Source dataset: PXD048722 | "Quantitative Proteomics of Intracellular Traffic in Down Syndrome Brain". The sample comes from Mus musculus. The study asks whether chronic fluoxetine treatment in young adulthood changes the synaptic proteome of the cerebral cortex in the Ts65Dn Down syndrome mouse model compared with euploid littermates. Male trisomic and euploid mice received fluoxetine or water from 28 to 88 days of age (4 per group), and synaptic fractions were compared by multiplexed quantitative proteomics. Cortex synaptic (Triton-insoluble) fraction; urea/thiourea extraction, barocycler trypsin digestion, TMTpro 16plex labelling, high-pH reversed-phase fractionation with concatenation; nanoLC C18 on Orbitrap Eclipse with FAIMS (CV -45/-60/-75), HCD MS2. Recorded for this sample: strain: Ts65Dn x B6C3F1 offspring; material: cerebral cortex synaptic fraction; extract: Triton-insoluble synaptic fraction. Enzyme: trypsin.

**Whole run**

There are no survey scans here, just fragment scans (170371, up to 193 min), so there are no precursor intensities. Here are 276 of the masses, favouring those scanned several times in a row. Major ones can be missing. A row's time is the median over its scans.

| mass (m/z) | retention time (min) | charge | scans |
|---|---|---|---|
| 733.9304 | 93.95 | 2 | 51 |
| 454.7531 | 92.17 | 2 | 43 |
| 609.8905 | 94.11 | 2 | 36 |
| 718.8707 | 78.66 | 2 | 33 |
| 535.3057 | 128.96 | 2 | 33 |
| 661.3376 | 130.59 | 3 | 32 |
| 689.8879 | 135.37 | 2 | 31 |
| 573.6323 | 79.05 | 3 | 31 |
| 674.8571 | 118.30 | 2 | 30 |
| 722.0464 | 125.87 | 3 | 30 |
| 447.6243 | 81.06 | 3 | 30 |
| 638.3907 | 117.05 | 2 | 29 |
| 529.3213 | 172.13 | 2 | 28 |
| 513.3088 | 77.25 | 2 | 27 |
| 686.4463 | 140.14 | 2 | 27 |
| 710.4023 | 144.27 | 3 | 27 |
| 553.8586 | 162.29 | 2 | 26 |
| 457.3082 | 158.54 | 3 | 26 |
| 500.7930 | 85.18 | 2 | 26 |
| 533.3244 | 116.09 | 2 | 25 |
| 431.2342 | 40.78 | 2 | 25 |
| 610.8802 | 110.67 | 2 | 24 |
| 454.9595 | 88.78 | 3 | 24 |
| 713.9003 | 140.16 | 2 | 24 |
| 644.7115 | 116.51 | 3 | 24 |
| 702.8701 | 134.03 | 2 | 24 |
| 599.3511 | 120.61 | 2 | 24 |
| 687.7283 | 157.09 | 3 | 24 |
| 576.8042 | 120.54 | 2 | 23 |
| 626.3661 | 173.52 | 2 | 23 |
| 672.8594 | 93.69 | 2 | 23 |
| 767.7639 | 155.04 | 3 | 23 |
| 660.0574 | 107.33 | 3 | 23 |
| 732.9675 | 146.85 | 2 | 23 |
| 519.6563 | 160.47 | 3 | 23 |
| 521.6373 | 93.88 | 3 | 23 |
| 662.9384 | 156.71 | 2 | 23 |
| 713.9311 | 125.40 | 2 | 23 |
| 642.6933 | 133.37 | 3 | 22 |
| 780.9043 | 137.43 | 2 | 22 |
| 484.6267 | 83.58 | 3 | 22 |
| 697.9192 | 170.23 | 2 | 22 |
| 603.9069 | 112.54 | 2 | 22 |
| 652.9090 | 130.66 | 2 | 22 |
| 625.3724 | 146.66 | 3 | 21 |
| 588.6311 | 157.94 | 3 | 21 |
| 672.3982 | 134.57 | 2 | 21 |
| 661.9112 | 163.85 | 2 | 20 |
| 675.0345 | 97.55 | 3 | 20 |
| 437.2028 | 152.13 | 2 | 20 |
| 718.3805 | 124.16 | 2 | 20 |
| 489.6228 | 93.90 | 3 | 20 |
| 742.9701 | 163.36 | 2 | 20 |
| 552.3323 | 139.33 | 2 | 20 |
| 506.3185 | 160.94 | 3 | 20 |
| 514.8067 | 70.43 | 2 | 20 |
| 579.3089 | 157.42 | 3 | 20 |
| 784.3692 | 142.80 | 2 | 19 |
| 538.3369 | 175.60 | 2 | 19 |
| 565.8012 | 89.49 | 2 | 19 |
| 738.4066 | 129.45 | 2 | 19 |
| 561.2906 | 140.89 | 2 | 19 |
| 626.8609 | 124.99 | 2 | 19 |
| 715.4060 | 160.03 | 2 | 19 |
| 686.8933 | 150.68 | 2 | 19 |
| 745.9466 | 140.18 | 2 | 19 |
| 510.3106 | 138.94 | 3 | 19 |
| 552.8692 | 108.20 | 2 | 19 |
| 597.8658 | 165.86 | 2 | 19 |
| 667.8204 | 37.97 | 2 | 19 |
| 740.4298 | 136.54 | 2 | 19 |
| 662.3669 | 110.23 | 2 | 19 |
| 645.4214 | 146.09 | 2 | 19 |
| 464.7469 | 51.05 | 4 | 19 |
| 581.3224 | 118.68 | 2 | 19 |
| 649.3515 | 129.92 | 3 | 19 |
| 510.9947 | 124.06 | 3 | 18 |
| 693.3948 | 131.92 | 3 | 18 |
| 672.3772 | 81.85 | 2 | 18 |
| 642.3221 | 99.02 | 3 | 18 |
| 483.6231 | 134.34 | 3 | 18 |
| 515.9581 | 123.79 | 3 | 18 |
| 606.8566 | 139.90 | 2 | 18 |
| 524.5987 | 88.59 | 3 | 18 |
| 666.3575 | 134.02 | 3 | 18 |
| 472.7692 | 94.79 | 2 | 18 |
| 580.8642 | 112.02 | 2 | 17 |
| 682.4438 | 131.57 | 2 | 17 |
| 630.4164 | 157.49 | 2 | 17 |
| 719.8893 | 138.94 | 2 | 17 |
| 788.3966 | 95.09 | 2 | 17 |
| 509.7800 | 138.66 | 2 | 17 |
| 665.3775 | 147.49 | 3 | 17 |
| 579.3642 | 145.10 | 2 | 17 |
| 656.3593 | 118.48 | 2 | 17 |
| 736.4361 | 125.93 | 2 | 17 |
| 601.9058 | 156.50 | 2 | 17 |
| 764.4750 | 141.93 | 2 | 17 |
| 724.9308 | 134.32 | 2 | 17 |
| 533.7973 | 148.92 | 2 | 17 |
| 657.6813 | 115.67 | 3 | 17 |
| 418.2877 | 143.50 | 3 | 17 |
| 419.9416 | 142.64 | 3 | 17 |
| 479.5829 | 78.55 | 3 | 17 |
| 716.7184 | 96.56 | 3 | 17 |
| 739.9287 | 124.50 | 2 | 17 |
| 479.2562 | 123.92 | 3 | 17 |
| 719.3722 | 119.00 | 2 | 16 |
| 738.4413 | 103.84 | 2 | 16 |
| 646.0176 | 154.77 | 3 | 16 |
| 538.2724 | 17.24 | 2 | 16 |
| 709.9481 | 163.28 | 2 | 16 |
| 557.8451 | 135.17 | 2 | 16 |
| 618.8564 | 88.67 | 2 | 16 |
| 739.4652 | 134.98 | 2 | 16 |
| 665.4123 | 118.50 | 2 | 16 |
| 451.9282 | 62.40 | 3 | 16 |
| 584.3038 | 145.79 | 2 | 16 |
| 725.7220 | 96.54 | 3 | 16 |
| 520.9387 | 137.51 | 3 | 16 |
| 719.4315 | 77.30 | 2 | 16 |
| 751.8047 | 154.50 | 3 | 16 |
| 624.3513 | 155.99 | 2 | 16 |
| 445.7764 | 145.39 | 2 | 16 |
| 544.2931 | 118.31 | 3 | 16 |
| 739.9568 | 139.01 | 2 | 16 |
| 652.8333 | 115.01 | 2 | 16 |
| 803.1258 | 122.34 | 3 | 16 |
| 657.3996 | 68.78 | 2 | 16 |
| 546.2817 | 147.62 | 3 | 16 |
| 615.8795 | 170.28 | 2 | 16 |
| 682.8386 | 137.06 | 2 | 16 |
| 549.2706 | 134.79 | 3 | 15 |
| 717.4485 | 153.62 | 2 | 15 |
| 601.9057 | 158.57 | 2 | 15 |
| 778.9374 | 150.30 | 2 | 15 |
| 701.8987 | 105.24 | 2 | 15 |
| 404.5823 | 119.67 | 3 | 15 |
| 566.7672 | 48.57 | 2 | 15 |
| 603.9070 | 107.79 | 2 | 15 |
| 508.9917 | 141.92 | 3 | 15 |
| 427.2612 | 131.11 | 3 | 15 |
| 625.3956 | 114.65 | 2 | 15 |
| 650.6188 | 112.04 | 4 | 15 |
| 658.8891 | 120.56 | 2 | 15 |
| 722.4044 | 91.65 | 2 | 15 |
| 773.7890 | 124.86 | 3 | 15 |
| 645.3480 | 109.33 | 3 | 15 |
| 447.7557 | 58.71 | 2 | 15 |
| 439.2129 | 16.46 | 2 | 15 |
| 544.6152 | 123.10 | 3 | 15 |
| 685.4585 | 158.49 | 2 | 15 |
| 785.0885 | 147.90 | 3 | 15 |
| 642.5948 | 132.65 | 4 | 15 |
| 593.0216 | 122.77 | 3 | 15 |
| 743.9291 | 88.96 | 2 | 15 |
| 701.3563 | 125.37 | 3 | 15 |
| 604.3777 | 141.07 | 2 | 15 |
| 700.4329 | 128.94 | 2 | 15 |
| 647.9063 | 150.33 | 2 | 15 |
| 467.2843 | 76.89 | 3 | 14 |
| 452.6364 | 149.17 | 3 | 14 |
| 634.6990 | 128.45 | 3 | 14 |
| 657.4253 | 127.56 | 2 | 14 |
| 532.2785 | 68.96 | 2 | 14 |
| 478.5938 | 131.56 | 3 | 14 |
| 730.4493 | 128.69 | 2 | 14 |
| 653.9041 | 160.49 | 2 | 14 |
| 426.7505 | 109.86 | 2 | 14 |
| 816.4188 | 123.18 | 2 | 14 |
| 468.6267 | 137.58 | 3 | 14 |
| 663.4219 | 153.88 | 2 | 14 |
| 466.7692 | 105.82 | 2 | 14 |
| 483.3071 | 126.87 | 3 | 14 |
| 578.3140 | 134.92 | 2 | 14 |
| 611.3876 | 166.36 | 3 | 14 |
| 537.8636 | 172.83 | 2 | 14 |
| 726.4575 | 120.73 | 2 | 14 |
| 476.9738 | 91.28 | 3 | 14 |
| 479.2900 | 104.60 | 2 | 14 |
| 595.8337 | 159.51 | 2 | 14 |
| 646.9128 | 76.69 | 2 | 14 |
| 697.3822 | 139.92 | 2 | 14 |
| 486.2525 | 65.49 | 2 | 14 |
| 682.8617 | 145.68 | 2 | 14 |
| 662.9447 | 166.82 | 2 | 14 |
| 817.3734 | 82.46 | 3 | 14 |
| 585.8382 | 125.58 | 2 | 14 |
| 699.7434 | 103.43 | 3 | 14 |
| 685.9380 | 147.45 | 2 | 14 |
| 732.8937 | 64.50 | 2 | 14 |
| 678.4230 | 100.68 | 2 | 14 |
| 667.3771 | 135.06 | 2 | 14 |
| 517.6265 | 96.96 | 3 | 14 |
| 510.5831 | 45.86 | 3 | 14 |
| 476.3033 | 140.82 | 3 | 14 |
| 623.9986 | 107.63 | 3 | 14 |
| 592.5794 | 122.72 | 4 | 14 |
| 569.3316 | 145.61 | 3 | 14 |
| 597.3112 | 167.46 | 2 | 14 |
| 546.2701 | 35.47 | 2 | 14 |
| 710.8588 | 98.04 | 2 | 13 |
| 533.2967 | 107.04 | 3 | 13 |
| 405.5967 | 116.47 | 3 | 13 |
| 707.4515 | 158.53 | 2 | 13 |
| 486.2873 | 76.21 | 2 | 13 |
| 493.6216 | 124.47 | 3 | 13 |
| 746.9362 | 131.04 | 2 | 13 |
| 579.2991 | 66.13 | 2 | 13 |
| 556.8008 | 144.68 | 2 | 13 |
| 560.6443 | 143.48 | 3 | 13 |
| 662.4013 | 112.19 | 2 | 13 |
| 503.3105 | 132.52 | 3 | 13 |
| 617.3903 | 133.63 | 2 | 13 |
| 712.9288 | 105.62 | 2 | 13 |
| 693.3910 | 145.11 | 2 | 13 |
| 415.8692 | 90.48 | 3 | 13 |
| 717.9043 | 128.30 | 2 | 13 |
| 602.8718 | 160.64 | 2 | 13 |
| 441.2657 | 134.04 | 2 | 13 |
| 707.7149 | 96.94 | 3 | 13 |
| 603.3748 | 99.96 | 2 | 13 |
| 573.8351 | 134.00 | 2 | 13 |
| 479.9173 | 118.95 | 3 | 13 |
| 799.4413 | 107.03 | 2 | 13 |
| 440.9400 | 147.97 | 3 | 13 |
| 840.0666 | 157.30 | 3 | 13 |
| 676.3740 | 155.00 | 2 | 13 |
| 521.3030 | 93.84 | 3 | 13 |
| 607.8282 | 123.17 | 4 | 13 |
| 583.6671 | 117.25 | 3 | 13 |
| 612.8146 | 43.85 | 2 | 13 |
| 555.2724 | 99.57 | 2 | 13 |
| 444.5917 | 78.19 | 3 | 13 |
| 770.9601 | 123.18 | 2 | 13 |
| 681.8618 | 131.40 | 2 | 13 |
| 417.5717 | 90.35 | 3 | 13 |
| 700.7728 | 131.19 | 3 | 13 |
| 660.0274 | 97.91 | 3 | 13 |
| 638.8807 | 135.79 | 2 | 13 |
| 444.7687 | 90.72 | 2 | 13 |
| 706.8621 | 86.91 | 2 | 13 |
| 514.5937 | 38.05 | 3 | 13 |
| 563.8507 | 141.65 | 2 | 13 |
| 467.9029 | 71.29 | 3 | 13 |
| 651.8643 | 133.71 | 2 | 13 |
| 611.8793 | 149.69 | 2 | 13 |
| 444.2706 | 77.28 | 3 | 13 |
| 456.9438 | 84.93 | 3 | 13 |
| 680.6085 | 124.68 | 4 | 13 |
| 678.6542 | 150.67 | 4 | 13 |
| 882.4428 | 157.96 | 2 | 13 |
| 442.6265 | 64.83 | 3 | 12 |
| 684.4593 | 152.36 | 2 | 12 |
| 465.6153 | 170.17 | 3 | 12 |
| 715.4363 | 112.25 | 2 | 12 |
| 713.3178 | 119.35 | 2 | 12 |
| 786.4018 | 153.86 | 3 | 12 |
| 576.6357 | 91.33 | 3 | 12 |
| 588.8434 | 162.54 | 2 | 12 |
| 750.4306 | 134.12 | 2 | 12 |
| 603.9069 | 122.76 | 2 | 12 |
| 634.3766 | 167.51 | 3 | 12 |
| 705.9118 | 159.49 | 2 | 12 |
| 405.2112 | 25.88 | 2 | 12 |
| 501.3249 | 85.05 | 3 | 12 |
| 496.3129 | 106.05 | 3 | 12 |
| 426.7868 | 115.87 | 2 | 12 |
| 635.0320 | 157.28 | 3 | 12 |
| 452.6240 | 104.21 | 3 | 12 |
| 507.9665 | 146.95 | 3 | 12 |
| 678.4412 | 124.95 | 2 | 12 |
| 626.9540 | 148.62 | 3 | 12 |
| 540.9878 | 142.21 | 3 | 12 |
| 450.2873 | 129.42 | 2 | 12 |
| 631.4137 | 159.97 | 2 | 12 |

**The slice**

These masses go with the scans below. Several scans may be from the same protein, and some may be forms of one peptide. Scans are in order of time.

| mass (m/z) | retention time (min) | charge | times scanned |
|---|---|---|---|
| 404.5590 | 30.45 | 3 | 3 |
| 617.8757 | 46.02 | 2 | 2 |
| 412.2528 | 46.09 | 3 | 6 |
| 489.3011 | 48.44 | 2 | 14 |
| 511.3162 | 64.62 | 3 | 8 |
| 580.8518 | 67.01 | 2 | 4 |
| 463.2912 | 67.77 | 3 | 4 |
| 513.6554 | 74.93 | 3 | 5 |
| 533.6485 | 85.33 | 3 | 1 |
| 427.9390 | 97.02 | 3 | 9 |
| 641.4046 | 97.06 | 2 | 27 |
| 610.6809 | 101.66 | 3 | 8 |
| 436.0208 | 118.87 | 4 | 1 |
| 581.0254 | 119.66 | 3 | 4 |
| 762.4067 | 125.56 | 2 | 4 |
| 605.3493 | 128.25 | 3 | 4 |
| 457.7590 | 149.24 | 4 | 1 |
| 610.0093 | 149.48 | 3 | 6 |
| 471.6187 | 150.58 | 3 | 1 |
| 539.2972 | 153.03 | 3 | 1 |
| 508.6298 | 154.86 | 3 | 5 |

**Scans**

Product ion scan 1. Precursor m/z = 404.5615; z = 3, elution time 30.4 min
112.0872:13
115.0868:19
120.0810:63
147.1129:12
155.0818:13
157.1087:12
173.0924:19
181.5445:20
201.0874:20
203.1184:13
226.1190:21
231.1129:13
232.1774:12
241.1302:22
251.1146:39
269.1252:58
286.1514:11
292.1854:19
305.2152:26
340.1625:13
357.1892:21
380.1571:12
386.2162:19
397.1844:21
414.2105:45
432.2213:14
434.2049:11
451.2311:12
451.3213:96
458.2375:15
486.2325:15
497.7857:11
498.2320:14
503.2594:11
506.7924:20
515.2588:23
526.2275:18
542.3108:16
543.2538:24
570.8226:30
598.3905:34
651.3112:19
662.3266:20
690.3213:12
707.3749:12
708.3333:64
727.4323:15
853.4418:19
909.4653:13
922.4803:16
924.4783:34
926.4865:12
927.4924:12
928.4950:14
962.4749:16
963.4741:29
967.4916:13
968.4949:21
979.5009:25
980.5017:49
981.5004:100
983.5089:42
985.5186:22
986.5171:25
Peak labels:
451.3213,y1 +K[TMTpro]
598.3905,y2 +F
727.4323,y3 +E
506.7924,y5++ +ER
542.3108,y6++ +A
570.8226,y7++ +G
497.7857,y5-H2O++
112.0872,Imm-R-NH3
120.0810,Imm-F
305.2152,tag ion
Interpretation: AGAEREFK[TMTpro]
Estimated confidence: very strong
Alternatives: none in contention
Source protein: ADP/ATP translocase 2 (Slc25a5, P51881)

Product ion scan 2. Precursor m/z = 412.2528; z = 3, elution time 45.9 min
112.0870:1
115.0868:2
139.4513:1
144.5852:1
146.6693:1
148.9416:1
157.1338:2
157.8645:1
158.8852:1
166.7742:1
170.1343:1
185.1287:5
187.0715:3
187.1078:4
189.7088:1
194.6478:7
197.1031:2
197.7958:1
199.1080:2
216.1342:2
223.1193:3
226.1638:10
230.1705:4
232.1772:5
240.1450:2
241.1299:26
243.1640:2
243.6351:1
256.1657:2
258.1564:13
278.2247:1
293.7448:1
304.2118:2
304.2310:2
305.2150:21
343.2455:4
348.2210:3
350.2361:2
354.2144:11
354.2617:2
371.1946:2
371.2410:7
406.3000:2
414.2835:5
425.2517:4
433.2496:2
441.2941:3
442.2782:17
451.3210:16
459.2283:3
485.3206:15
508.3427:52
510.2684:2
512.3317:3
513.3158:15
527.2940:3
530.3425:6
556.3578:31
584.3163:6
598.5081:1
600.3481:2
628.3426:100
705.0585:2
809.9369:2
Peak labels:
451.3210,y1 +K[TMTpro]
226.1638,y1++
508.3427,y2 +G
304.2118,y3++ +V
258.1564,b2 +TR
371.2410,b3 +L
442.2782,b4 +A
513.3158,b5 +A
628.3426,b6 +D
240.1450,b2-H2O
241.1299,b2-NH3
354.2144,b3-NH3
425.2517,b4-NH3
343.2455,a3
414.2835,a4
485.3206,a5
600.3481,a6
157.1338,internal-LA-CO
185.1287,internal-LA
187.0715,internal-AD
256.1657,internal-LAA
371.1946,internal-LAAD
112.0870,Imm-R-NH3
305.2150,tag ion
Interpretation: TRLAADVGK[TMTpro]
Estimated confidence: very strong
Alternatives: none in contention
Source protein: ADP/ATP translocase 2 (Slc25a5, P51881) (or a close relative)

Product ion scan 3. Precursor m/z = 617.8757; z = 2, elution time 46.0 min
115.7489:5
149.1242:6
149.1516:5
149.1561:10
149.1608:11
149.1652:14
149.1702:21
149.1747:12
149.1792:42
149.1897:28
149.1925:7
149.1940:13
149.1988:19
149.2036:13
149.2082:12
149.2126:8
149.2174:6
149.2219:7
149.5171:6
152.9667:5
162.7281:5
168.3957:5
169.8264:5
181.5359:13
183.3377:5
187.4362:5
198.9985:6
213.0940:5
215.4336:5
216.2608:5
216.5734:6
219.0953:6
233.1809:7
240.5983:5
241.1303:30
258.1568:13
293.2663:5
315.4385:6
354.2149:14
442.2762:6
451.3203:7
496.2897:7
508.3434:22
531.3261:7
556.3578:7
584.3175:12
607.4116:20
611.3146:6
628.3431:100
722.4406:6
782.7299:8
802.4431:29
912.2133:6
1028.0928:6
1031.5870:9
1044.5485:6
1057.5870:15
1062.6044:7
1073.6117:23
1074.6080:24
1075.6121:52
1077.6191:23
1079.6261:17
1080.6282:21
Same neutral mass as scan 2, in a different charge state and at about the same time. The peaks in common include scan 2's b2, b4, b6, y1 and y2.
Peak labels:
451.3203,y1 +K[TMTpro]
508.3434,y2 +G
607.4116,y3 +V
722.4406,y4 +D
258.1568,b2 +TR
442.2762,b4 +LA
628.3431,b6 +AD
241.1303,b2-NH3
354.2149,b3-NH3
496.2897,b5-NH3
611.3146,b6-NH3
Interpretation: TRLAADVGK[TMTpro]
Estimated confidence: very strong
Alternatives: none in contention
Source protein: ADP/ATP translocase 2 (Slc25a5, P51881) (or a close relative)

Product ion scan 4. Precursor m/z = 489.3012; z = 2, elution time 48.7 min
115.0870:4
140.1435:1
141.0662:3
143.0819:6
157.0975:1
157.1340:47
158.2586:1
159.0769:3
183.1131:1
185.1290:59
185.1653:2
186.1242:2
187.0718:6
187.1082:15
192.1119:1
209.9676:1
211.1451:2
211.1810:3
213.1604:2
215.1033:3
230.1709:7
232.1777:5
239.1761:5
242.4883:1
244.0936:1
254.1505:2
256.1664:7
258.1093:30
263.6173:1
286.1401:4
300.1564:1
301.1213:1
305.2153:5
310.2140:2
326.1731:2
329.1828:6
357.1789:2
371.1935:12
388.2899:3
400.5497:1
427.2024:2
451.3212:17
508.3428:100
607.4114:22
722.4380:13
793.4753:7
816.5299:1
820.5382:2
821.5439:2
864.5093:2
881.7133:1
Against scan 2, this peptide measures about 257.15 Da lighter. The peaks in common include that scan's y1 and y2. Shifted by that mass: that scan's b4 to 185.1290 (b2 here), b5 to 256.1664 (b3 here), b6 to 371.1935 (b4 here).
Peak labels:
451.3212,y1 +K[TMTpro]
508.3428,y2 +G
607.4114,y3 +V
722.4380,y4 +D
793.4753,y5 +A
864.5093,y6 +A
185.1290,b2 +LA
256.1664,b3 +A
371.1935,b4 +D
157.1340,a2
115.0870,internal-AA-CO
143.0819,internal-AA
157.0975,internal-VG
159.0769,internal-AD-CO
187.0718,internal-AD
187.1082,internal-DV-CO
215.1033,internal-DV
258.1093,internal-AAD
286.1401,internal-ADV
357.1789,internal-AADV
305.2153,tag ion
Interpretation: LAADVGK[TMTpro]
Estimated confidence: very strong
Alternatives: none in contention
Source protein: ADP/ATP translocase 2 (Slc25a5, P51881) (or a close relative)

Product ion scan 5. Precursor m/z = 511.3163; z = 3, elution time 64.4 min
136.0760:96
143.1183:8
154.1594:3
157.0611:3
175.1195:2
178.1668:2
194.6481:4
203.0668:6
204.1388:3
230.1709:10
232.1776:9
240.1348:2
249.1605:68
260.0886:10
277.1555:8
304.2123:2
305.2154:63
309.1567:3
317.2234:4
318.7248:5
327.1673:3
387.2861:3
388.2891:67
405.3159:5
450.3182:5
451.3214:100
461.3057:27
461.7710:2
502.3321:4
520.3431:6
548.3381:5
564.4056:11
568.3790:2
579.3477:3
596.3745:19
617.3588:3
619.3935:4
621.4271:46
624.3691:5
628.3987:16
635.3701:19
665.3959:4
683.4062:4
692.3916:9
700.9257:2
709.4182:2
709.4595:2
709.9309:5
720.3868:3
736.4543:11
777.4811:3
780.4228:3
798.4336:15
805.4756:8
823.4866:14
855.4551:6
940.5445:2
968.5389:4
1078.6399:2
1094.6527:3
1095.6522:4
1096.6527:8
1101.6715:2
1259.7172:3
Peak labels:
451.3214,y1 +K[TMTpro]
564.4056,y2 +I
621.4271,y3 +G
736.4543,y4 +D
823.4866,y5 +S
628.3987,y6++ +K[TMTpro]
709.9309,y7++ +Y
277.1555,b2 +IY
709.4595,b3 +K[TMTpro]
968.5389,b6 +SDG
805.4756,y5-H2O
619.3935,y6-H2O++
700.9257,y7-H2O++
249.1605,a2
940.5445,a6
203.0668,internal-SD
260.0886,internal-SDG
502.3321,internal-K[TMTpro]S-H2O
520.3431,internal-K[TMTpro]S
568.3790,internal-YK[TMTpro]-CO
596.3745,internal-YK[TMTpro]
617.3588,internal-K[TMTpro]SD-H2O
635.3701,internal-K[TMTpro]SD
665.3959,internal-YK[TMTpro]S-H2O
683.4062,internal-YK[TMTpro]S
692.3916,internal-K[TMTpro]SDG
798.4336,internal-YK[TMTpro]SD
136.0760,Imm-Y
305.2154,tag ion
Interpretation: IYK[TMTpro]SDGIK[TMTpro]
Estimated confidence: very strong
Alternatives: none in contention
Source protein: ADP/ATP translocase 2 (Slc25a5, P51881)

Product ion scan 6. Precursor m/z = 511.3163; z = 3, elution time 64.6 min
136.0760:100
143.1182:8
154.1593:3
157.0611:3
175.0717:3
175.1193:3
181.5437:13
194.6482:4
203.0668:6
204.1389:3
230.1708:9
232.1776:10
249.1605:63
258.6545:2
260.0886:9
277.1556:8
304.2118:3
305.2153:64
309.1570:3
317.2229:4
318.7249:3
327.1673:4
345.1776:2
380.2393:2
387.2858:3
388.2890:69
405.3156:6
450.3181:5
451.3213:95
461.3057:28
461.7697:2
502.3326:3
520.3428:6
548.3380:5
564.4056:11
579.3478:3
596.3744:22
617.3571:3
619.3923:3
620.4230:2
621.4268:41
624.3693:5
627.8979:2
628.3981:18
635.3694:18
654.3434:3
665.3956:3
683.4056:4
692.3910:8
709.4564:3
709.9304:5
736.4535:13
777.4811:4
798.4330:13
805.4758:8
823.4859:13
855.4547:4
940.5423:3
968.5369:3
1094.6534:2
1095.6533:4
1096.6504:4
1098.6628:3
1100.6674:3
The same precursor as scan 5 and at about the same time. Recurring here: that scan's b6, y1, y2, y3, y4, y5, y6++ and y7++.
Peak labels:
451.3213,y1 +K[TMTpro]
564.4056,y2 +I
621.4268,y3 +G
736.4535,y4 +D
823.4859,y5 +S
628.3981,y6++ +K[TMTpro]
709.9304,y7++ +Y
277.1556,b2 +IY
709.4564,b3 +K[TMTpro]
968.5369,b6 +SDG
805.4758,y5-H2O
619.3923,y6-H2O++
249.1605,a2
940.5423,a6
175.0717,internal-SD-CO
203.0668,internal-SD
260.0886,internal-SDG
502.3326,internal-K[TMTpro]S-H2O
520.3428,internal-K[TMTpro]S
596.3744,internal-YK[TMTpro]
617.3571,internal-K[TMTpro]SD-H2O
635.3694,internal-K[TMTpro]SD
665.3956,internal-YK[TMTpro]S-H2O
683.4056,internal-YK[TMTpro]S
692.3910,internal-K[TMTpro]SDG
798.4330,internal-YK[TMTpro]SD
136.0760,Imm-Y
305.2153,tag ion
Interpretation: IYK[TMTpro]SDGIK[TMTpro]
Estimated confidence: very strong
Alternatives: none in contention
Source protein: ADP/ATP translocase 2 (Slc25a5, P51881)

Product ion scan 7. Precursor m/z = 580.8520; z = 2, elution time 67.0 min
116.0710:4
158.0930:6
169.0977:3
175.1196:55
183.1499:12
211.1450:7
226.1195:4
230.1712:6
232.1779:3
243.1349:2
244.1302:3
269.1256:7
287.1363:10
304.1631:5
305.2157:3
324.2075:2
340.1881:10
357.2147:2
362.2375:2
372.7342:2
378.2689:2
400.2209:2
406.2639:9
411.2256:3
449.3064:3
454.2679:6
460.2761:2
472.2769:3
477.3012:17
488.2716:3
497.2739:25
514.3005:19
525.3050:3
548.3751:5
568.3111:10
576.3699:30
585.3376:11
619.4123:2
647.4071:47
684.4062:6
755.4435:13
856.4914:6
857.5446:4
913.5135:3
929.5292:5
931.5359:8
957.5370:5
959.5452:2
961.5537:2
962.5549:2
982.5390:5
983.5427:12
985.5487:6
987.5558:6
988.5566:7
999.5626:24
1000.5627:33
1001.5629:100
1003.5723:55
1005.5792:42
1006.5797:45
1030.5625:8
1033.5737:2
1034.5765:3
Peak labels:
175.1196,y1 +R
304.1631,y2 +E
514.3005,y4 +PI
585.3376,y5 +A
684.4062,y6 +V
755.4435,y7 +A
406.2639,b1 +[TMTpro]-T
477.3012,b2 +A
576.3699,b3 +V
647.4071,b4 +A
857.5446,b6 +PI
158.0930,y1-NH3
287.1363,y2-NH3
400.2209,y3-NH3
497.2739,y4-NH3
568.3111,y5-NH3
378.2689,a1
449.3064,a2
548.3751,a3
619.4123,a4
340.1881,internal-PIE
411.2256,internal-APIE
305.2157,tag ion
Interpretation: [TMTpro]-TAVAPIER
Estimated confidence: very strong
Alternatives: none in contention
Source protein: ADP/ATP translocase 2 (Slc25a5, P51881) (or a close relative)

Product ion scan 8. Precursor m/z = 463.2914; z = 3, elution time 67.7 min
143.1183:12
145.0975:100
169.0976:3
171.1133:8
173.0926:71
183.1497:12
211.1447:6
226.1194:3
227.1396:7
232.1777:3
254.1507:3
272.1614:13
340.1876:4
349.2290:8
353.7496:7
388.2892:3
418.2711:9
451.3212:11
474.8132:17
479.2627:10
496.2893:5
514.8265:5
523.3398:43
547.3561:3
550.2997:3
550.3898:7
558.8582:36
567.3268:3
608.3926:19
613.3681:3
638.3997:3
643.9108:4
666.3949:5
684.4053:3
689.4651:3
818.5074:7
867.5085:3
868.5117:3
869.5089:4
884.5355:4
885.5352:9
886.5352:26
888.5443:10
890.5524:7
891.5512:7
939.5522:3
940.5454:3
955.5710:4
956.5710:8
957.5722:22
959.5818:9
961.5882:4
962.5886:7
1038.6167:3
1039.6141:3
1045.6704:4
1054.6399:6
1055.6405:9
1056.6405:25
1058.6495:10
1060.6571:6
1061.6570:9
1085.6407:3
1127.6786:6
Peak labels:
451.3212,y1 +K[TMTpro]
550.3898,y2 +V
353.7496,y3++ +R
418.2711,y4++ +E
474.8132,y5++ +I
1045.6704,y6 +P
523.3398,y6++
558.8582,y7++ +A
608.3926,y8++ +V
643.9108,y9++ +A
173.0926,b2 +TA
272.1614,b3 +V
689.4651,y3-NH3
818.5074,y4-NH3
514.8265,y6-NH3++
254.1507,b3-H2O
145.0975,a2
143.1183,internal-AV-CO
169.0976,internal-AP
171.1133,internal-AV
183.1497,internal-PI-CO
211.1447,internal-PI
340.1876,internal-PIE
496.2893,internal-PIER
Interpretation: TAVAPIERVK[TMTpro]
Estimated confidence: very strong
Alternatives: none in contention
Source protein: ADP/ATP translocase 2 (Slc25a5, P51881) (or a close relative)

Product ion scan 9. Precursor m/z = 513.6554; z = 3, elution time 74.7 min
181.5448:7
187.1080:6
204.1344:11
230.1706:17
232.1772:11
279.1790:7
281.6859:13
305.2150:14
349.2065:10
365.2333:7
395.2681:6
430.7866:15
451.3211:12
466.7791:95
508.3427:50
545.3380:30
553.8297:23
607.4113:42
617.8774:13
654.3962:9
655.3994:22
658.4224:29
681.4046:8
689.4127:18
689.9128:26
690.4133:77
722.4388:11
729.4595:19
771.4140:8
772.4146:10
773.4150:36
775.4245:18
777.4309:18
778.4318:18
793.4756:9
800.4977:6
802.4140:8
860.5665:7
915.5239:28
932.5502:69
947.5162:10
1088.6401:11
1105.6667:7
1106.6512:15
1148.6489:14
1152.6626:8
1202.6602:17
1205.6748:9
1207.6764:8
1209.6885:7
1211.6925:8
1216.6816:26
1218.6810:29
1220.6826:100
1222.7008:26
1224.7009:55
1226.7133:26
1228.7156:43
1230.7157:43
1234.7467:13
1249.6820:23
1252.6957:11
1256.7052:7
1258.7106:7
Relative to scan 3, this peptide measures about 304.21 Da heavier. The peaks in common include that scan's y1, y2, y3 and y4. Shifted by that mass: that scan's b6 to 932.5502.
Peak labels:
451.3211,y1 +K[TMTpro]
508.3427,y2 +G
607.4113,y3 +V
722.4388,y4 +D
793.4756,y5 +A
281.6859,b2++ +[TMTpro]-TR
932.5502,b6
466.7791,b6++
1088.6401,b8 +VG
545.3380,b2-NH3
658.4224,b3-NH3
729.4595,b4-NH3
365.2333,b4-NH3++
800.4977,b5-NH3
915.5239,b6-NH3
305.2150,tag ion
Interpretation: [TMTpro]-TRLAADVGK[TMTpro]
Estimated confidence: very strong
Alternatives: none in contention
Source protein: ADP/ATP translocase 2 (Slc25a5, P51881) (or a close relative)

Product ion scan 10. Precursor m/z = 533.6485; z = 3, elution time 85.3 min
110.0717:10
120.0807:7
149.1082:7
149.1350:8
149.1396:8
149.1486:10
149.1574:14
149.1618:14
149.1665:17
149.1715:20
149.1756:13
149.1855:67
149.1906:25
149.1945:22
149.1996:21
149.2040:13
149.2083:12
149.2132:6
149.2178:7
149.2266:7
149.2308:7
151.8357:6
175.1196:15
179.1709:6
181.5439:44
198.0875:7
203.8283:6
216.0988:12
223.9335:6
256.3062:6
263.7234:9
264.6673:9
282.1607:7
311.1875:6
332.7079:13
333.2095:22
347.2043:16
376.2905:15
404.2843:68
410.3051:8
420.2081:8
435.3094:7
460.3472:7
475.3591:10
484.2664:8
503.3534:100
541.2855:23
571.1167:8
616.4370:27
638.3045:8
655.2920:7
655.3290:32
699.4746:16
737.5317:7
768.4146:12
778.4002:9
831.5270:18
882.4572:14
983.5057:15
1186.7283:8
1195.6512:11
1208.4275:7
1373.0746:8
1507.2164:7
Peak labels:
175.1196,y1 +R
347.2043,y3 +TA
484.2664,y4 +H
541.2855,y5 +G
655.3290,y6 +N
768.4146,y7 +L
882.4572,y8 +N
983.5057,y9 +T
1195.6512,y11 +VI
404.2843,b1 +[TMTpro]-V
503.3534,b2 +V
616.4370,b3 +I
831.5270,b5 +TN
638.3045,y6-NH3
699.4746,b4-H2O
376.2905,a1
475.3591,a2
198.0875,internal-TN-H2O
216.0988,internal-TN
110.0717,Imm-H
Interpretation: [TMTpro]-VVITNLNGHTAR
Estimated confidence: very strong
Alternatives: none in contention
Source protein: Elongator complex protein 2 (Elp2, Q91WG4)

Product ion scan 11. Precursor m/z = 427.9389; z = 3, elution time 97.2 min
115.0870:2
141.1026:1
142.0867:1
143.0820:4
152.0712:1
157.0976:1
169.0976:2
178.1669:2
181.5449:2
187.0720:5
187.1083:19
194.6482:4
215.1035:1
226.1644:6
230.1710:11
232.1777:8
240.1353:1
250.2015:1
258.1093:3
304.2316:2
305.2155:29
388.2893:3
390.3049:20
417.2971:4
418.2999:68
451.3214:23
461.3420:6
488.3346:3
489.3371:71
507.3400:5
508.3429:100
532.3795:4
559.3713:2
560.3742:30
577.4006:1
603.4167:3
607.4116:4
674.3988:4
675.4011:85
Relative to scan 4, the neutral mass is about 304.21 Da heavier. Shared peaks include that scan's y1, y2 and y3. Moved by the same mass: scan 4's b2 to 489.3371, b3 to 560.3742, b4 to 675.4011.
Peak labels:
451.3214,y1 +K[TMTpro]
226.1644,y1++
508.3429,y2 +G
607.4116,y3 +V
418.2999,b1 +[TMTpro]-L
489.3371,b2 +A
560.3742,b3 +A
675.4011,b4 +D
390.3049,a1
461.3420,a2
532.3795,a3
115.0870,internal-AA-CO
143.0820,internal-AA
157.0976,internal-VG
187.0720,internal-AD
187.1083,internal-DV-CO
215.1035,internal-DV
258.1093,internal-AAD
305.2155,tag ion
Interpretation: [TMTpro]-LAADVGK[TMTpro]
Estimated confidence: very strong
Alternatives: none in contention
Source protein: ADP/ATP translocase 2 (Slc25a5, P51881) (or a close relative)

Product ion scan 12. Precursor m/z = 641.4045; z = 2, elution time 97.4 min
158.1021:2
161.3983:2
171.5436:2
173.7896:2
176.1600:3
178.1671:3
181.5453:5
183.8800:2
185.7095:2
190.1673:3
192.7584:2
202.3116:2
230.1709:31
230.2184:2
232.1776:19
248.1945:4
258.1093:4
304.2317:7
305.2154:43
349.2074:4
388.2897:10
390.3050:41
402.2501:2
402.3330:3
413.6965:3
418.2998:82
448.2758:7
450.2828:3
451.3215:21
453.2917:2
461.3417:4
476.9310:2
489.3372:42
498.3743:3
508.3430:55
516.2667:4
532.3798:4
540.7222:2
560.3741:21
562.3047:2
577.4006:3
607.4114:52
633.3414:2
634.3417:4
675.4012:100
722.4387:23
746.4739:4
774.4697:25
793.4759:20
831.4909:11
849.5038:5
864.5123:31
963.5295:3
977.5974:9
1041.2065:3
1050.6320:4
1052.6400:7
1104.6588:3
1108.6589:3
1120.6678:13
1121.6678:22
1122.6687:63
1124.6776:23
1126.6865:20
Same neutral mass as scan 11, in a different charge state and at about the same time. The peaks in common include that scan's b1, b2, b3, b4, y1, y2 and y3.
Peak labels:
451.3215,y1 +K[TMTpro]
508.3430,y2 +G
607.4114,y3 +V
722.4387,y4 +D
793.4759,y5 +A
864.5123,y6 +A
418.2998,b1 +[TMTpro]-L
489.3372,b2 +A
560.3741,b3 +A
675.4012,b4 +D
774.4697,b5 +V
831.4909,b6 +G
390.3050,a1
461.3417,a2
532.3798,a3
746.4739,a5
258.1093,internal-AAD
305.2154,tag ion
Interpretation: [TMTpro]-LAADVGK[TMTpro]
Estimated confidence: very strong
Alternatives: none in contention
Source protein: ADP/ATP translocase 2 (Slc25a5, P51881) (or a close relative)

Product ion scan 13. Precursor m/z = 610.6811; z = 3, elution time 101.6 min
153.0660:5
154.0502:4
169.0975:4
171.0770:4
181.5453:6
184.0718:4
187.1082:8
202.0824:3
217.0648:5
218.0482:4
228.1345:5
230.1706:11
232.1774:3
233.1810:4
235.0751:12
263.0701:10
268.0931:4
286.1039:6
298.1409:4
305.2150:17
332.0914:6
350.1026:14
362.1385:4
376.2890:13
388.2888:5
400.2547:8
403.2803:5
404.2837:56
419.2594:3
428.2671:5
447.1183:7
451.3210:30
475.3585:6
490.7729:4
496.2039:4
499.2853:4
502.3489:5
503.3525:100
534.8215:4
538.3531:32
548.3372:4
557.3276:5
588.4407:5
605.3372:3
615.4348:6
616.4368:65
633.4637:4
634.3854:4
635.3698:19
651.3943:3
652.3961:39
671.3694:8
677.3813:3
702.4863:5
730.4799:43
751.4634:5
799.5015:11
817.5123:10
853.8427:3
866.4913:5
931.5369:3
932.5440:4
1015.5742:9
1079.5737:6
Peak labels:
451.3210,y1 +K[TMTpro]
538.3531,y2 +S
652.3961,y3 +N
751.4634,y4 +V
866.4913,y5 +D
404.2837,b1 +[TMTpro]-V
503.3525,b2 +V
616.4368,b3 +L
730.4799,b4 +N
817.5123,b5 +S
1079.5737,b7 +M[Oxidation]D
634.3854,y3-H2O
635.3698,y3-NH3
799.5015,b5-H2O
1015.5742,b7-CH4SO
376.2890,a1
475.3585,a2
588.4407,a3
702.4863,a4
184.0718,internal-NS-H2O
202.0824,internal-NS
217.0648,internal-SM[Oxidation]-H2O
228.1345,internal-LN
235.0751,internal-SM[Oxidation]
263.0701,internal-M[Oxidation]D
332.0914,internal-SM[Oxidation]D-H2O
350.1026,internal-SM[Oxidation]D
362.1385,internal-M[Oxidation]DV
305.2150,tag ion
Interpretation: [TMTpro]-VVLNSM[Oxidation]DVNSK[TMTpro]
Estimated confidence: very strong
Alternatives: none in contention
Source protein: Tyrosine-protein phosphatase non-receptor type substrate 1 (Sirpa, P97797)

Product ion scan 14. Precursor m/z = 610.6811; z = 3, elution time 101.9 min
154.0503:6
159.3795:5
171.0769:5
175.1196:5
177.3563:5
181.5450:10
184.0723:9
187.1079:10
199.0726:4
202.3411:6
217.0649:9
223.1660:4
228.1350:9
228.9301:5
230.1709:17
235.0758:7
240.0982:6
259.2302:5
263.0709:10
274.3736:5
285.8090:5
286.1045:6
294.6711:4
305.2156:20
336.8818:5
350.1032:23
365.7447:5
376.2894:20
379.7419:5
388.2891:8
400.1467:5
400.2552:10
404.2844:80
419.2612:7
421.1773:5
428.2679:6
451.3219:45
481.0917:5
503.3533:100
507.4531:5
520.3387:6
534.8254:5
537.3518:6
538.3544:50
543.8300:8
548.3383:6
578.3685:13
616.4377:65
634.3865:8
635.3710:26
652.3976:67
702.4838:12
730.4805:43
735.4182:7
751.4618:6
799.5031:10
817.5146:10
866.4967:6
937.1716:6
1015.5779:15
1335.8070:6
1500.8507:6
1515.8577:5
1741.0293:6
Same precursor as scan 13 and at about the same time. Recurring here: that scan's b3, b4, b5, y1, y2, y3, y4 and y5.
Peak labels:
451.3219,y1 +K[TMTpro]
538.3544,y2 +S
652.3976,y3 +N
751.4618,y4 +V
866.4967,y5 +D
404.2844,b1 +[TMTpro]-V
503.3533,b2 +V
616.4377,b3 +L
730.4805,b4 +N
817.5146,b5 +S
520.3387,y2-H2O
634.3865,y3-H2O
635.3710,y3-NH3
799.5031,b5-H2O
1015.5779,b7-CH4SO
376.2894,a1
702.4838,a4
217.0649,internal-SM[Oxidation]-H2O
228.1350,internal-LN
235.0758,internal-SM[Oxidation]
263.0709,internal-M[Oxidation]D
350.1032,internal-SM[Oxidation]D
305.2156,tag ion
Interpretation: [TMTpro]-VVLNSM[Oxidation]DVNSK[TMTpro]
Estimated confidence: very strong
Alternatives: none in contention
Source protein: Tyrosine-protein phosphatase non-receptor type substrate 1 (Sirpa, P97797)

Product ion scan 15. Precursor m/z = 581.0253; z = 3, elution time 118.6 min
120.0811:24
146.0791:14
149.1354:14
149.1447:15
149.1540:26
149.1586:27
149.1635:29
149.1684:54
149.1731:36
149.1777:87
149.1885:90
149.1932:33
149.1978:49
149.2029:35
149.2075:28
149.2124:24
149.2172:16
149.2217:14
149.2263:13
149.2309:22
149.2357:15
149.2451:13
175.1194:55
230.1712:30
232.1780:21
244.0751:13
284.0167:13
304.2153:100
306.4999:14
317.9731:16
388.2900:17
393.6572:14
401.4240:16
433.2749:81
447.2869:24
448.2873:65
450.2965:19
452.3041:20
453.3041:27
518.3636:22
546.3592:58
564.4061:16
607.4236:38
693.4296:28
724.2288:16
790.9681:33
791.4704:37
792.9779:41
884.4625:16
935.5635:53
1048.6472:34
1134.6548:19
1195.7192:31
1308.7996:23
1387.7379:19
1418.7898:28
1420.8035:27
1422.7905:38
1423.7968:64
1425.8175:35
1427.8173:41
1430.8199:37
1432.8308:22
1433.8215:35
Peak labels:
175.1194,y1 +R
607.4236,y2 +K[TMTpro]
304.2153,y2++
935.5635,y6
1048.6472,y7 +L
1195.7192,y8 +F
1308.7996,y9 +I
433.2749,b1 +[TMTpro]-Q
546.3592,b2 +I
693.4296,b3 +F
1134.6548,b8
518.3636,a2
120.0811,Imm-F
Interpretation: [TMTpro]-QIFLGGVDK[TMTpro]R
Estimated confidence: very strong
Alternatives: none in contention
Source protein: ADP/ATP translocase 2 (Slc25a5, P51881)

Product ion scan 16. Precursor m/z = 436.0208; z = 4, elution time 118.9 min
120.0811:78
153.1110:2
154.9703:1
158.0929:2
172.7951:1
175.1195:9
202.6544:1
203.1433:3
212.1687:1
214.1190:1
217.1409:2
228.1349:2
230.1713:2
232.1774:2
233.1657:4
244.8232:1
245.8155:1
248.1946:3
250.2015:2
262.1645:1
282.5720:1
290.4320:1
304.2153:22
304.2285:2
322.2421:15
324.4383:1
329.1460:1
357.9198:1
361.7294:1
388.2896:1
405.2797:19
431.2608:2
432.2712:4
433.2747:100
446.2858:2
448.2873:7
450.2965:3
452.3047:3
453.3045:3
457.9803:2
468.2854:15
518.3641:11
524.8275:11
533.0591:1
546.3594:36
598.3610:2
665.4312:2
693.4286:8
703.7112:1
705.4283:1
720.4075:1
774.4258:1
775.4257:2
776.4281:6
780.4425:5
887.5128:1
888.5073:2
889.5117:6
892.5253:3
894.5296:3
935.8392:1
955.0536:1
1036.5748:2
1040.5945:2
The same neutral mass as scan 15, in a different charge state and at about the same time. The peaks in common include that scan's b1, b2, b3, y1 and y2++.
Peak labels:
175.1195,y1 +R
304.2153,y2++ +K[TMTpro]
203.1433,y2+++
361.7294,y3++ +D
468.2854,y6++ +GGV
524.8275,y7++ +L
598.3610,y8++ +F
433.2747,b1 +[TMTpro]-Q
546.3594,b2 +I
693.4286,b3 +F
158.0929,y1-NH3
705.4283,y3-NH3
431.2608,y5-NH3++
405.2797,a1
518.3641,a2
665.4312,a3
214.1190,internal-GGV
228.1349,internal-LGG
329.1460,internal-GGVD
120.0811,Imm-F
Interpretation: [TMTpro]-QIFLGGVDK[TMTpro]R
Estimated confidence: very strong
Alternatives: none in contention
Source protein: ADP/ATP translocase 2 (Slc25a5, P51881)

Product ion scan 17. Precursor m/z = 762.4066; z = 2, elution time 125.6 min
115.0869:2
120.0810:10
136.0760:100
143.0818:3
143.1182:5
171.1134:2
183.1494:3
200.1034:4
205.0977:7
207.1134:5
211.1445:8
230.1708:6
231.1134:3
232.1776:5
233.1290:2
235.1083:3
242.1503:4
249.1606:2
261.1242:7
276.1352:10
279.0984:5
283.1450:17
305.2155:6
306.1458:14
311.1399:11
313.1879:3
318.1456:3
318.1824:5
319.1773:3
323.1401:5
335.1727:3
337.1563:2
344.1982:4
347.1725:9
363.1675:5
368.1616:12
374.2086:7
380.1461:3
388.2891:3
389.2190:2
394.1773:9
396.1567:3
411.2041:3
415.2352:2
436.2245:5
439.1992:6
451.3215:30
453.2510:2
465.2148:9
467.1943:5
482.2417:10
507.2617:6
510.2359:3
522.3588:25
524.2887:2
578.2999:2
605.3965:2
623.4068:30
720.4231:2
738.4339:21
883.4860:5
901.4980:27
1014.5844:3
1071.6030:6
Peak labels:
451.3215,y1 +K[TMTpro]
522.3588,y2 +A
623.4068,y3 +T
738.4339,y4 +D
901.4980,y5 +Y
1014.5844,y6 +I
1071.6030,y7 +G
143.0818,b2 +AA
306.1458,b3 +Y
510.2359,b5 +FG
605.3965,y3-H2O
720.4231,y4-H2O
883.4860,y5-H2O
115.0869,a2
482.2417,a5
143.1182,internal-GI-CO
171.1134,internal-GI
205.0977,internal-FG
207.1134,internal-AY-CO
235.1083,internal-AY
279.0984,internal-YD
283.1450,internal-YF-CO
311.1399,internal-YF
318.1824,internal-FGI
368.1616,internal-YFG
380.1461,internal-YDT
439.1992,internal-AYFG
120.0810,Imm-F
136.0760,Imm-Y
305.2155,tag ion
Interpretation: AAYFGIYDTAK[TMTpro]
Estimated confidence: very strong
Alternatives: none in contention
Source protein: ADP/ATP translocase 2 (Slc25a5, P51881)

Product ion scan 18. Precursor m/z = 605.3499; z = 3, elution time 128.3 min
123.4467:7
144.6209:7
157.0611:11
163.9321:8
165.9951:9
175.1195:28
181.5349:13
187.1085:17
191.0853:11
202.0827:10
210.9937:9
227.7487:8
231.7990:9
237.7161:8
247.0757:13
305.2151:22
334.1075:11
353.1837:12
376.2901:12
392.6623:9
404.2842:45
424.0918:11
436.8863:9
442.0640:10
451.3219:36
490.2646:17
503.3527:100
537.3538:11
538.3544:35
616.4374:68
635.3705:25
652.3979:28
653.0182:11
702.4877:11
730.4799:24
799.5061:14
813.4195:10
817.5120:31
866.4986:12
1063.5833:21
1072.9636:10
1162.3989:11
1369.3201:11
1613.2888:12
Against scan 13, the neutral mass is about 15.99 Da lighter. The peaks in common include scan 13's b2, b3, b4, b5, y1, y2, y3 and y5. Shifted by that mass: scan 13's b7 to 1063.5833.
Peak labels:
451.3219,y1 +K[TMTpro]
538.3544,y2 +S
652.3979,y3 +N
866.4986,y5 +DV
404.2842,b1 +[TMTpro]-V
503.3527,b2 +V
616.4374,b3 +L
730.4799,b4 +N
817.5120,b5 +S
1063.5833,b7 +MD
635.3705,y3-NH3
490.2646,y6-H2O++
799.5061,b5-H2O
376.2901,a1
702.4877,a4
202.0827,internal-NS
247.0757,internal-MD
334.1075,internal-SMD
305.2151,tag ion
Interpretation: [TMTpro]-VVLNSMDVNSK[TMTpro]
Estimated confidence: very strong
Alternatives: none in contention
Source protein: Tyrosine-protein phosphatase non-receptor type substrate 1 (Sirpa, P97797)

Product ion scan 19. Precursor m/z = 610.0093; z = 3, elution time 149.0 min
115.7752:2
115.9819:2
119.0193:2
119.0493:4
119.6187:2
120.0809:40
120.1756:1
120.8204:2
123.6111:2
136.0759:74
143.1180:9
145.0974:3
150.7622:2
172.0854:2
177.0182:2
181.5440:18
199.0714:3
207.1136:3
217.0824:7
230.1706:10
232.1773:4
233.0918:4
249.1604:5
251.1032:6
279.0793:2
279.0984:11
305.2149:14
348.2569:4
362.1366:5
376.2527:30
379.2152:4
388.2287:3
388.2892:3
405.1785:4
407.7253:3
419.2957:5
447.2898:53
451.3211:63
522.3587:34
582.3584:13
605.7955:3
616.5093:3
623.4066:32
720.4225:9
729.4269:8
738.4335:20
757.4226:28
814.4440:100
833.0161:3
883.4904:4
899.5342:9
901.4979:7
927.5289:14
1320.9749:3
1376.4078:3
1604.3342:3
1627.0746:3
Relative to scan 17, this peptide measures about 304.21 Da heavier. Recurring here: that scan's y1, y2, y3, y4 and y5. Moved by the same mass: that scan's b2 to 447.2898, b5 to 814.4440.
Peak labels:
451.3211,y1 +K[TMTpro]
522.3587,y2 +A
623.4066,y3 +T
738.4335,y4 +D
901.4979,y5 +Y
376.2527,b1 +[TMTpro]-A
447.2898,b2 +A
757.4226,b4 +YF
814.4440,b5 +G
927.5289,b6 +I
720.4225,y4-H2O
883.4904,y5-H2O
348.2569,a1
419.2957,a2
582.3584,a3
729.4269,a4
899.5342,a6
199.0714,internal-DT-H2O
217.0824,internal-DT
251.1032,internal-YD-CO
279.0984,internal-YD
120.0809,Imm-F
136.0759,Imm-Y
305.2149,tag ion
Interpretation: [TMTpro]-AAYFGIYDTAK[TMTpro]
Estimated confidence: very strong
Alternatives: none in contention
Source protein: ADP/ATP translocase 2 (Slc25a5, P51881)

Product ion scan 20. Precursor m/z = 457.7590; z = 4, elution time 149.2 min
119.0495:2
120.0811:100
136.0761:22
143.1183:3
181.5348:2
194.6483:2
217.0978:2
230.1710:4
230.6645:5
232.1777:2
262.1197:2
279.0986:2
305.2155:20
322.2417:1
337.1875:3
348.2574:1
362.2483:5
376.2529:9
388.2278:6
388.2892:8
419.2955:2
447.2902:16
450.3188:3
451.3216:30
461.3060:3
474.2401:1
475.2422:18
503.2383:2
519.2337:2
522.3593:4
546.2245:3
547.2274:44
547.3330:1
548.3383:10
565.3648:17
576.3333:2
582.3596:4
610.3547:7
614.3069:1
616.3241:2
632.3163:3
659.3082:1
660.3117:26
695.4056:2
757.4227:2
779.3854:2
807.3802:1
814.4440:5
Same neutral mass as scan 19, at another charge and at about the same time. The peaks in common include that scan's b1, b2, b4, b5, y1 and y2.
Peak labels:
451.3216,y1 +K[TMTpro]
522.3593,y2 +A
376.2529,b1 +[TMTpro]-A
447.2902,b2 +A
610.3547,b3 +Y
757.4227,b4 +F
814.4440,b5 +G
348.2574,a1
419.2955,a2
582.3596,a3
279.0986,internal-YD
120.0811,Imm-F
136.0761,Imm-Y
305.2155,tag ion
Interpretation: [TMTpro]-AAYFGIYDTAK[TMTpro]
Estimated confidence: very strong
Alternatives: none in contention
Source protein: ADP/ATP translocase 2 (Slc25a5, P51881)

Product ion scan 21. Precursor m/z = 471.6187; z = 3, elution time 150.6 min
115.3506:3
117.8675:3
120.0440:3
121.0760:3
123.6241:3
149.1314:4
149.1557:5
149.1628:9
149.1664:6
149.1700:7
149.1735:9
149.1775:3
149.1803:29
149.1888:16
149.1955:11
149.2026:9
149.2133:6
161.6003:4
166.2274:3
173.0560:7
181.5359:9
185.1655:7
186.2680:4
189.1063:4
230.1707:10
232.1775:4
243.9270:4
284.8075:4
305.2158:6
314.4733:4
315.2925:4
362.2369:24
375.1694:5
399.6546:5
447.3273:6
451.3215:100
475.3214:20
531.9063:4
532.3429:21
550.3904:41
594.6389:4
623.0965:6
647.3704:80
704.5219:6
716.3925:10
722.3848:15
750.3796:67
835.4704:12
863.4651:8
Peak labels:
451.3215,y1 +K[TMTpro]
550.3904,y2 +V
362.2369,b1 +[TMTpro]-G
475.3214,b2 +L
532.3429,b3 +G
647.3704,b4 +D
750.3796,b5 +C
863.4651,b6 +L
447.3273,a2
722.3848,a5
835.4704,a6
173.0560,internal-GD
305.2158,tag ion
Interpretation: [TMTpro]-GLGDCLVK[TMTpro]
Estimated confidence: very strong
Alternatives: none in contention
Source protein: ADP/ATP translocase 2 (Slc25a5, P51881)

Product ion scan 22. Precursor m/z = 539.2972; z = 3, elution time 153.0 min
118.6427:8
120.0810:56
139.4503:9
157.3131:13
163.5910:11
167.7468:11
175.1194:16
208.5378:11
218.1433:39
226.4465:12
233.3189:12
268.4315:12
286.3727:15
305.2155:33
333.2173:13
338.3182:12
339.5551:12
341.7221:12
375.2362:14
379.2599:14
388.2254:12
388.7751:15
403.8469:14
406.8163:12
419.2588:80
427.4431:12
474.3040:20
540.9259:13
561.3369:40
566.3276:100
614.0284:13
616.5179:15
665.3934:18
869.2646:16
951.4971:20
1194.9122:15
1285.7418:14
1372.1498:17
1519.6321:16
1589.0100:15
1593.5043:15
Peak labels:
175.1194,y1 +R
375.2362,y3 +IS
474.3040,y4 +V
561.3369,y5 +S
951.4971,y8 +ENF
419.2588,b1 +[TMTpro]-N
566.3276,b2 +F
665.3934,b3 +V
120.0810,Imm-F
305.2155,tag ion
Interpretation: [TMTpro]-NFVENFSVISR
Estimated confidence: very strong
Alternatives: none in contention
Source protein: Elongator complex protein 2 (Elp2, Q91WG4)

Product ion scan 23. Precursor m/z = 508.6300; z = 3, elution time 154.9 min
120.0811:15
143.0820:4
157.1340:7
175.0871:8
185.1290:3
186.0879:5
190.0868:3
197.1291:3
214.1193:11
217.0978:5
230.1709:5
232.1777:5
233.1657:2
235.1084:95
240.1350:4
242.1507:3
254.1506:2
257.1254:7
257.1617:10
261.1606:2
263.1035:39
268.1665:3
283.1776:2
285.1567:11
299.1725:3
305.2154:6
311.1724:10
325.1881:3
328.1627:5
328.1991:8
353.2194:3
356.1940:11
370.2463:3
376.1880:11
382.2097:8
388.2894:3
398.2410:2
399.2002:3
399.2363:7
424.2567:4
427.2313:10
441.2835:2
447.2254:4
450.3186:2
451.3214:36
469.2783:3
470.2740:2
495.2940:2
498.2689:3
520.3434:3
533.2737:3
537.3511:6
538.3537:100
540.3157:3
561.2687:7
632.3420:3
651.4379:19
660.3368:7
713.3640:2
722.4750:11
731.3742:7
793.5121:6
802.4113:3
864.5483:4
Peak labels:
451.3214,y1 +K[TMTpro]
538.3537,y2 +S
651.4379,y3 +I
722.4750,y4 +A
793.5121,y5 +A
864.5483,y6 +A
263.1035,b2 +DF
376.1880,b3 +L
447.2254,b4 +A
561.2687,b6 +GG
660.3368,b7 +V
731.3742,b8 +A
802.4113,b9 +A
520.3434,y2-H2O
713.3640,b8-H2O
235.1084,a2
533.2737,a6
632.3420,a7
143.0820,internal-AA
157.1340,internal-LA-CO
185.1290,internal-LA
186.0879,internal-AGG
214.1193,internal-GGV
233.1657,internal-FL-CO
242.1507,internal-LAG
261.1606,internal-FL
285.1567,internal-AGGV
299.1725,internal-LAGG
120.0811,Imm-F
305.2154,tag ion
Interpretation: DFLAGGVAAAISK[TMTpro]
Estimated confidence: very strong
Alternatives: none in contention
Source protein: ADP/ATP translocase 2 (Slc25a5, P51881)

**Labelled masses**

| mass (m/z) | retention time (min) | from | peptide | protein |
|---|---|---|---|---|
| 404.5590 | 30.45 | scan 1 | AGAEREFK[TMTpro] | Slc25a5 |
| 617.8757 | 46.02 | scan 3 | TRLAADVGK[TMTpro] | Slc25a5 (or a close relative) |
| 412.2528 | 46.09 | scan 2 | TRLAADVGK[TMTpro] | Slc25a5 (or a close relative) |
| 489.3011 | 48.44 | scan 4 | LAADVGK[TMTpro] | Slc25a5 (or a close relative) |
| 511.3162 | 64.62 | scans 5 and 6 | IYK[TMTpro]SDGIK[TMTpro] | Slc25a5 |
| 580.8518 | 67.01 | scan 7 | [TMTpro]-TAVAPIER | Slc25a5 (or a close relative) |
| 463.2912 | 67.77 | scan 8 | TAVAPIERVK[TMTpro] | Slc25a5 (or a close relative) |
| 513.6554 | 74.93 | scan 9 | [TMTpro]-TRLAADVGK[TMTpro] | Slc25a5 (or a close relative) |
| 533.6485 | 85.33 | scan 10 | [TMTpro]-VVITNLNGHTAR | Elp2 |
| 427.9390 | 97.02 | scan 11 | [TMTpro]-LAADVGK[TMTpro] | Slc25a5 (or a close relative) |
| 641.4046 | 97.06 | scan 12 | [TMTpro]-LAADVGK[TMTpro] | Slc25a5 (or a close relative) |
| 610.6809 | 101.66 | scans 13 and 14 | [TMTpro]-VVLNSM[Oxidation]DVNSK[TMTpro] | Sirpa |
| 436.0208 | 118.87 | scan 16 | [TMTpro]-QIFLGGVDK[TMTpro]R | Slc25a5 |
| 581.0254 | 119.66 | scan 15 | [TMTpro]-QIFLGGVDK[TMTpro]R | Slc25a5 |
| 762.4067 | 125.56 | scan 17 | AAYFGIYDTAK[TMTpro] | Slc25a5 |
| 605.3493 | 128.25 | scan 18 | [TMTpro]-VVLNSMDVNSK[TMTpro] | Sirpa |
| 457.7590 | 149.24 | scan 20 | [TMTpro]-AAYFGIYDTAK[TMTpro] | Slc25a5 |
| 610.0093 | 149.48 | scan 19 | [TMTpro]-AAYFGIYDTAK[TMTpro] | Slc25a5 |
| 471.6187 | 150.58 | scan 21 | [TMTpro]-GLGDCLVK[TMTpro] | Slc25a5 |
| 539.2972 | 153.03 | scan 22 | [TMTpro]-NFVENFSVISR | Elp2 |
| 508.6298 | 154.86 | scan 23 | DFLAGGVAAAISK[TMTpro] | Slc25a5 |

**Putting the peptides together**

- Scans 1, 2, 3, 4, 5, 6, 7, 8, 9, 11, 12, 15, 16, 17, 19, 20, 21 and 23: 10 peptides of ADP/ATP translocase 2 (Slc25a5, P51881). These scans cover residues 11-33, 97-106, 139-171 and 189-199 of its 298 residues. 4 of the peptides could also come from a close relative.
- Scans 10 and 22: 2 peptides of Elongator complex protein 2 (Elp2, Q91WG4). These scans cover residues 49-60 and 471-481 of its 831 residues.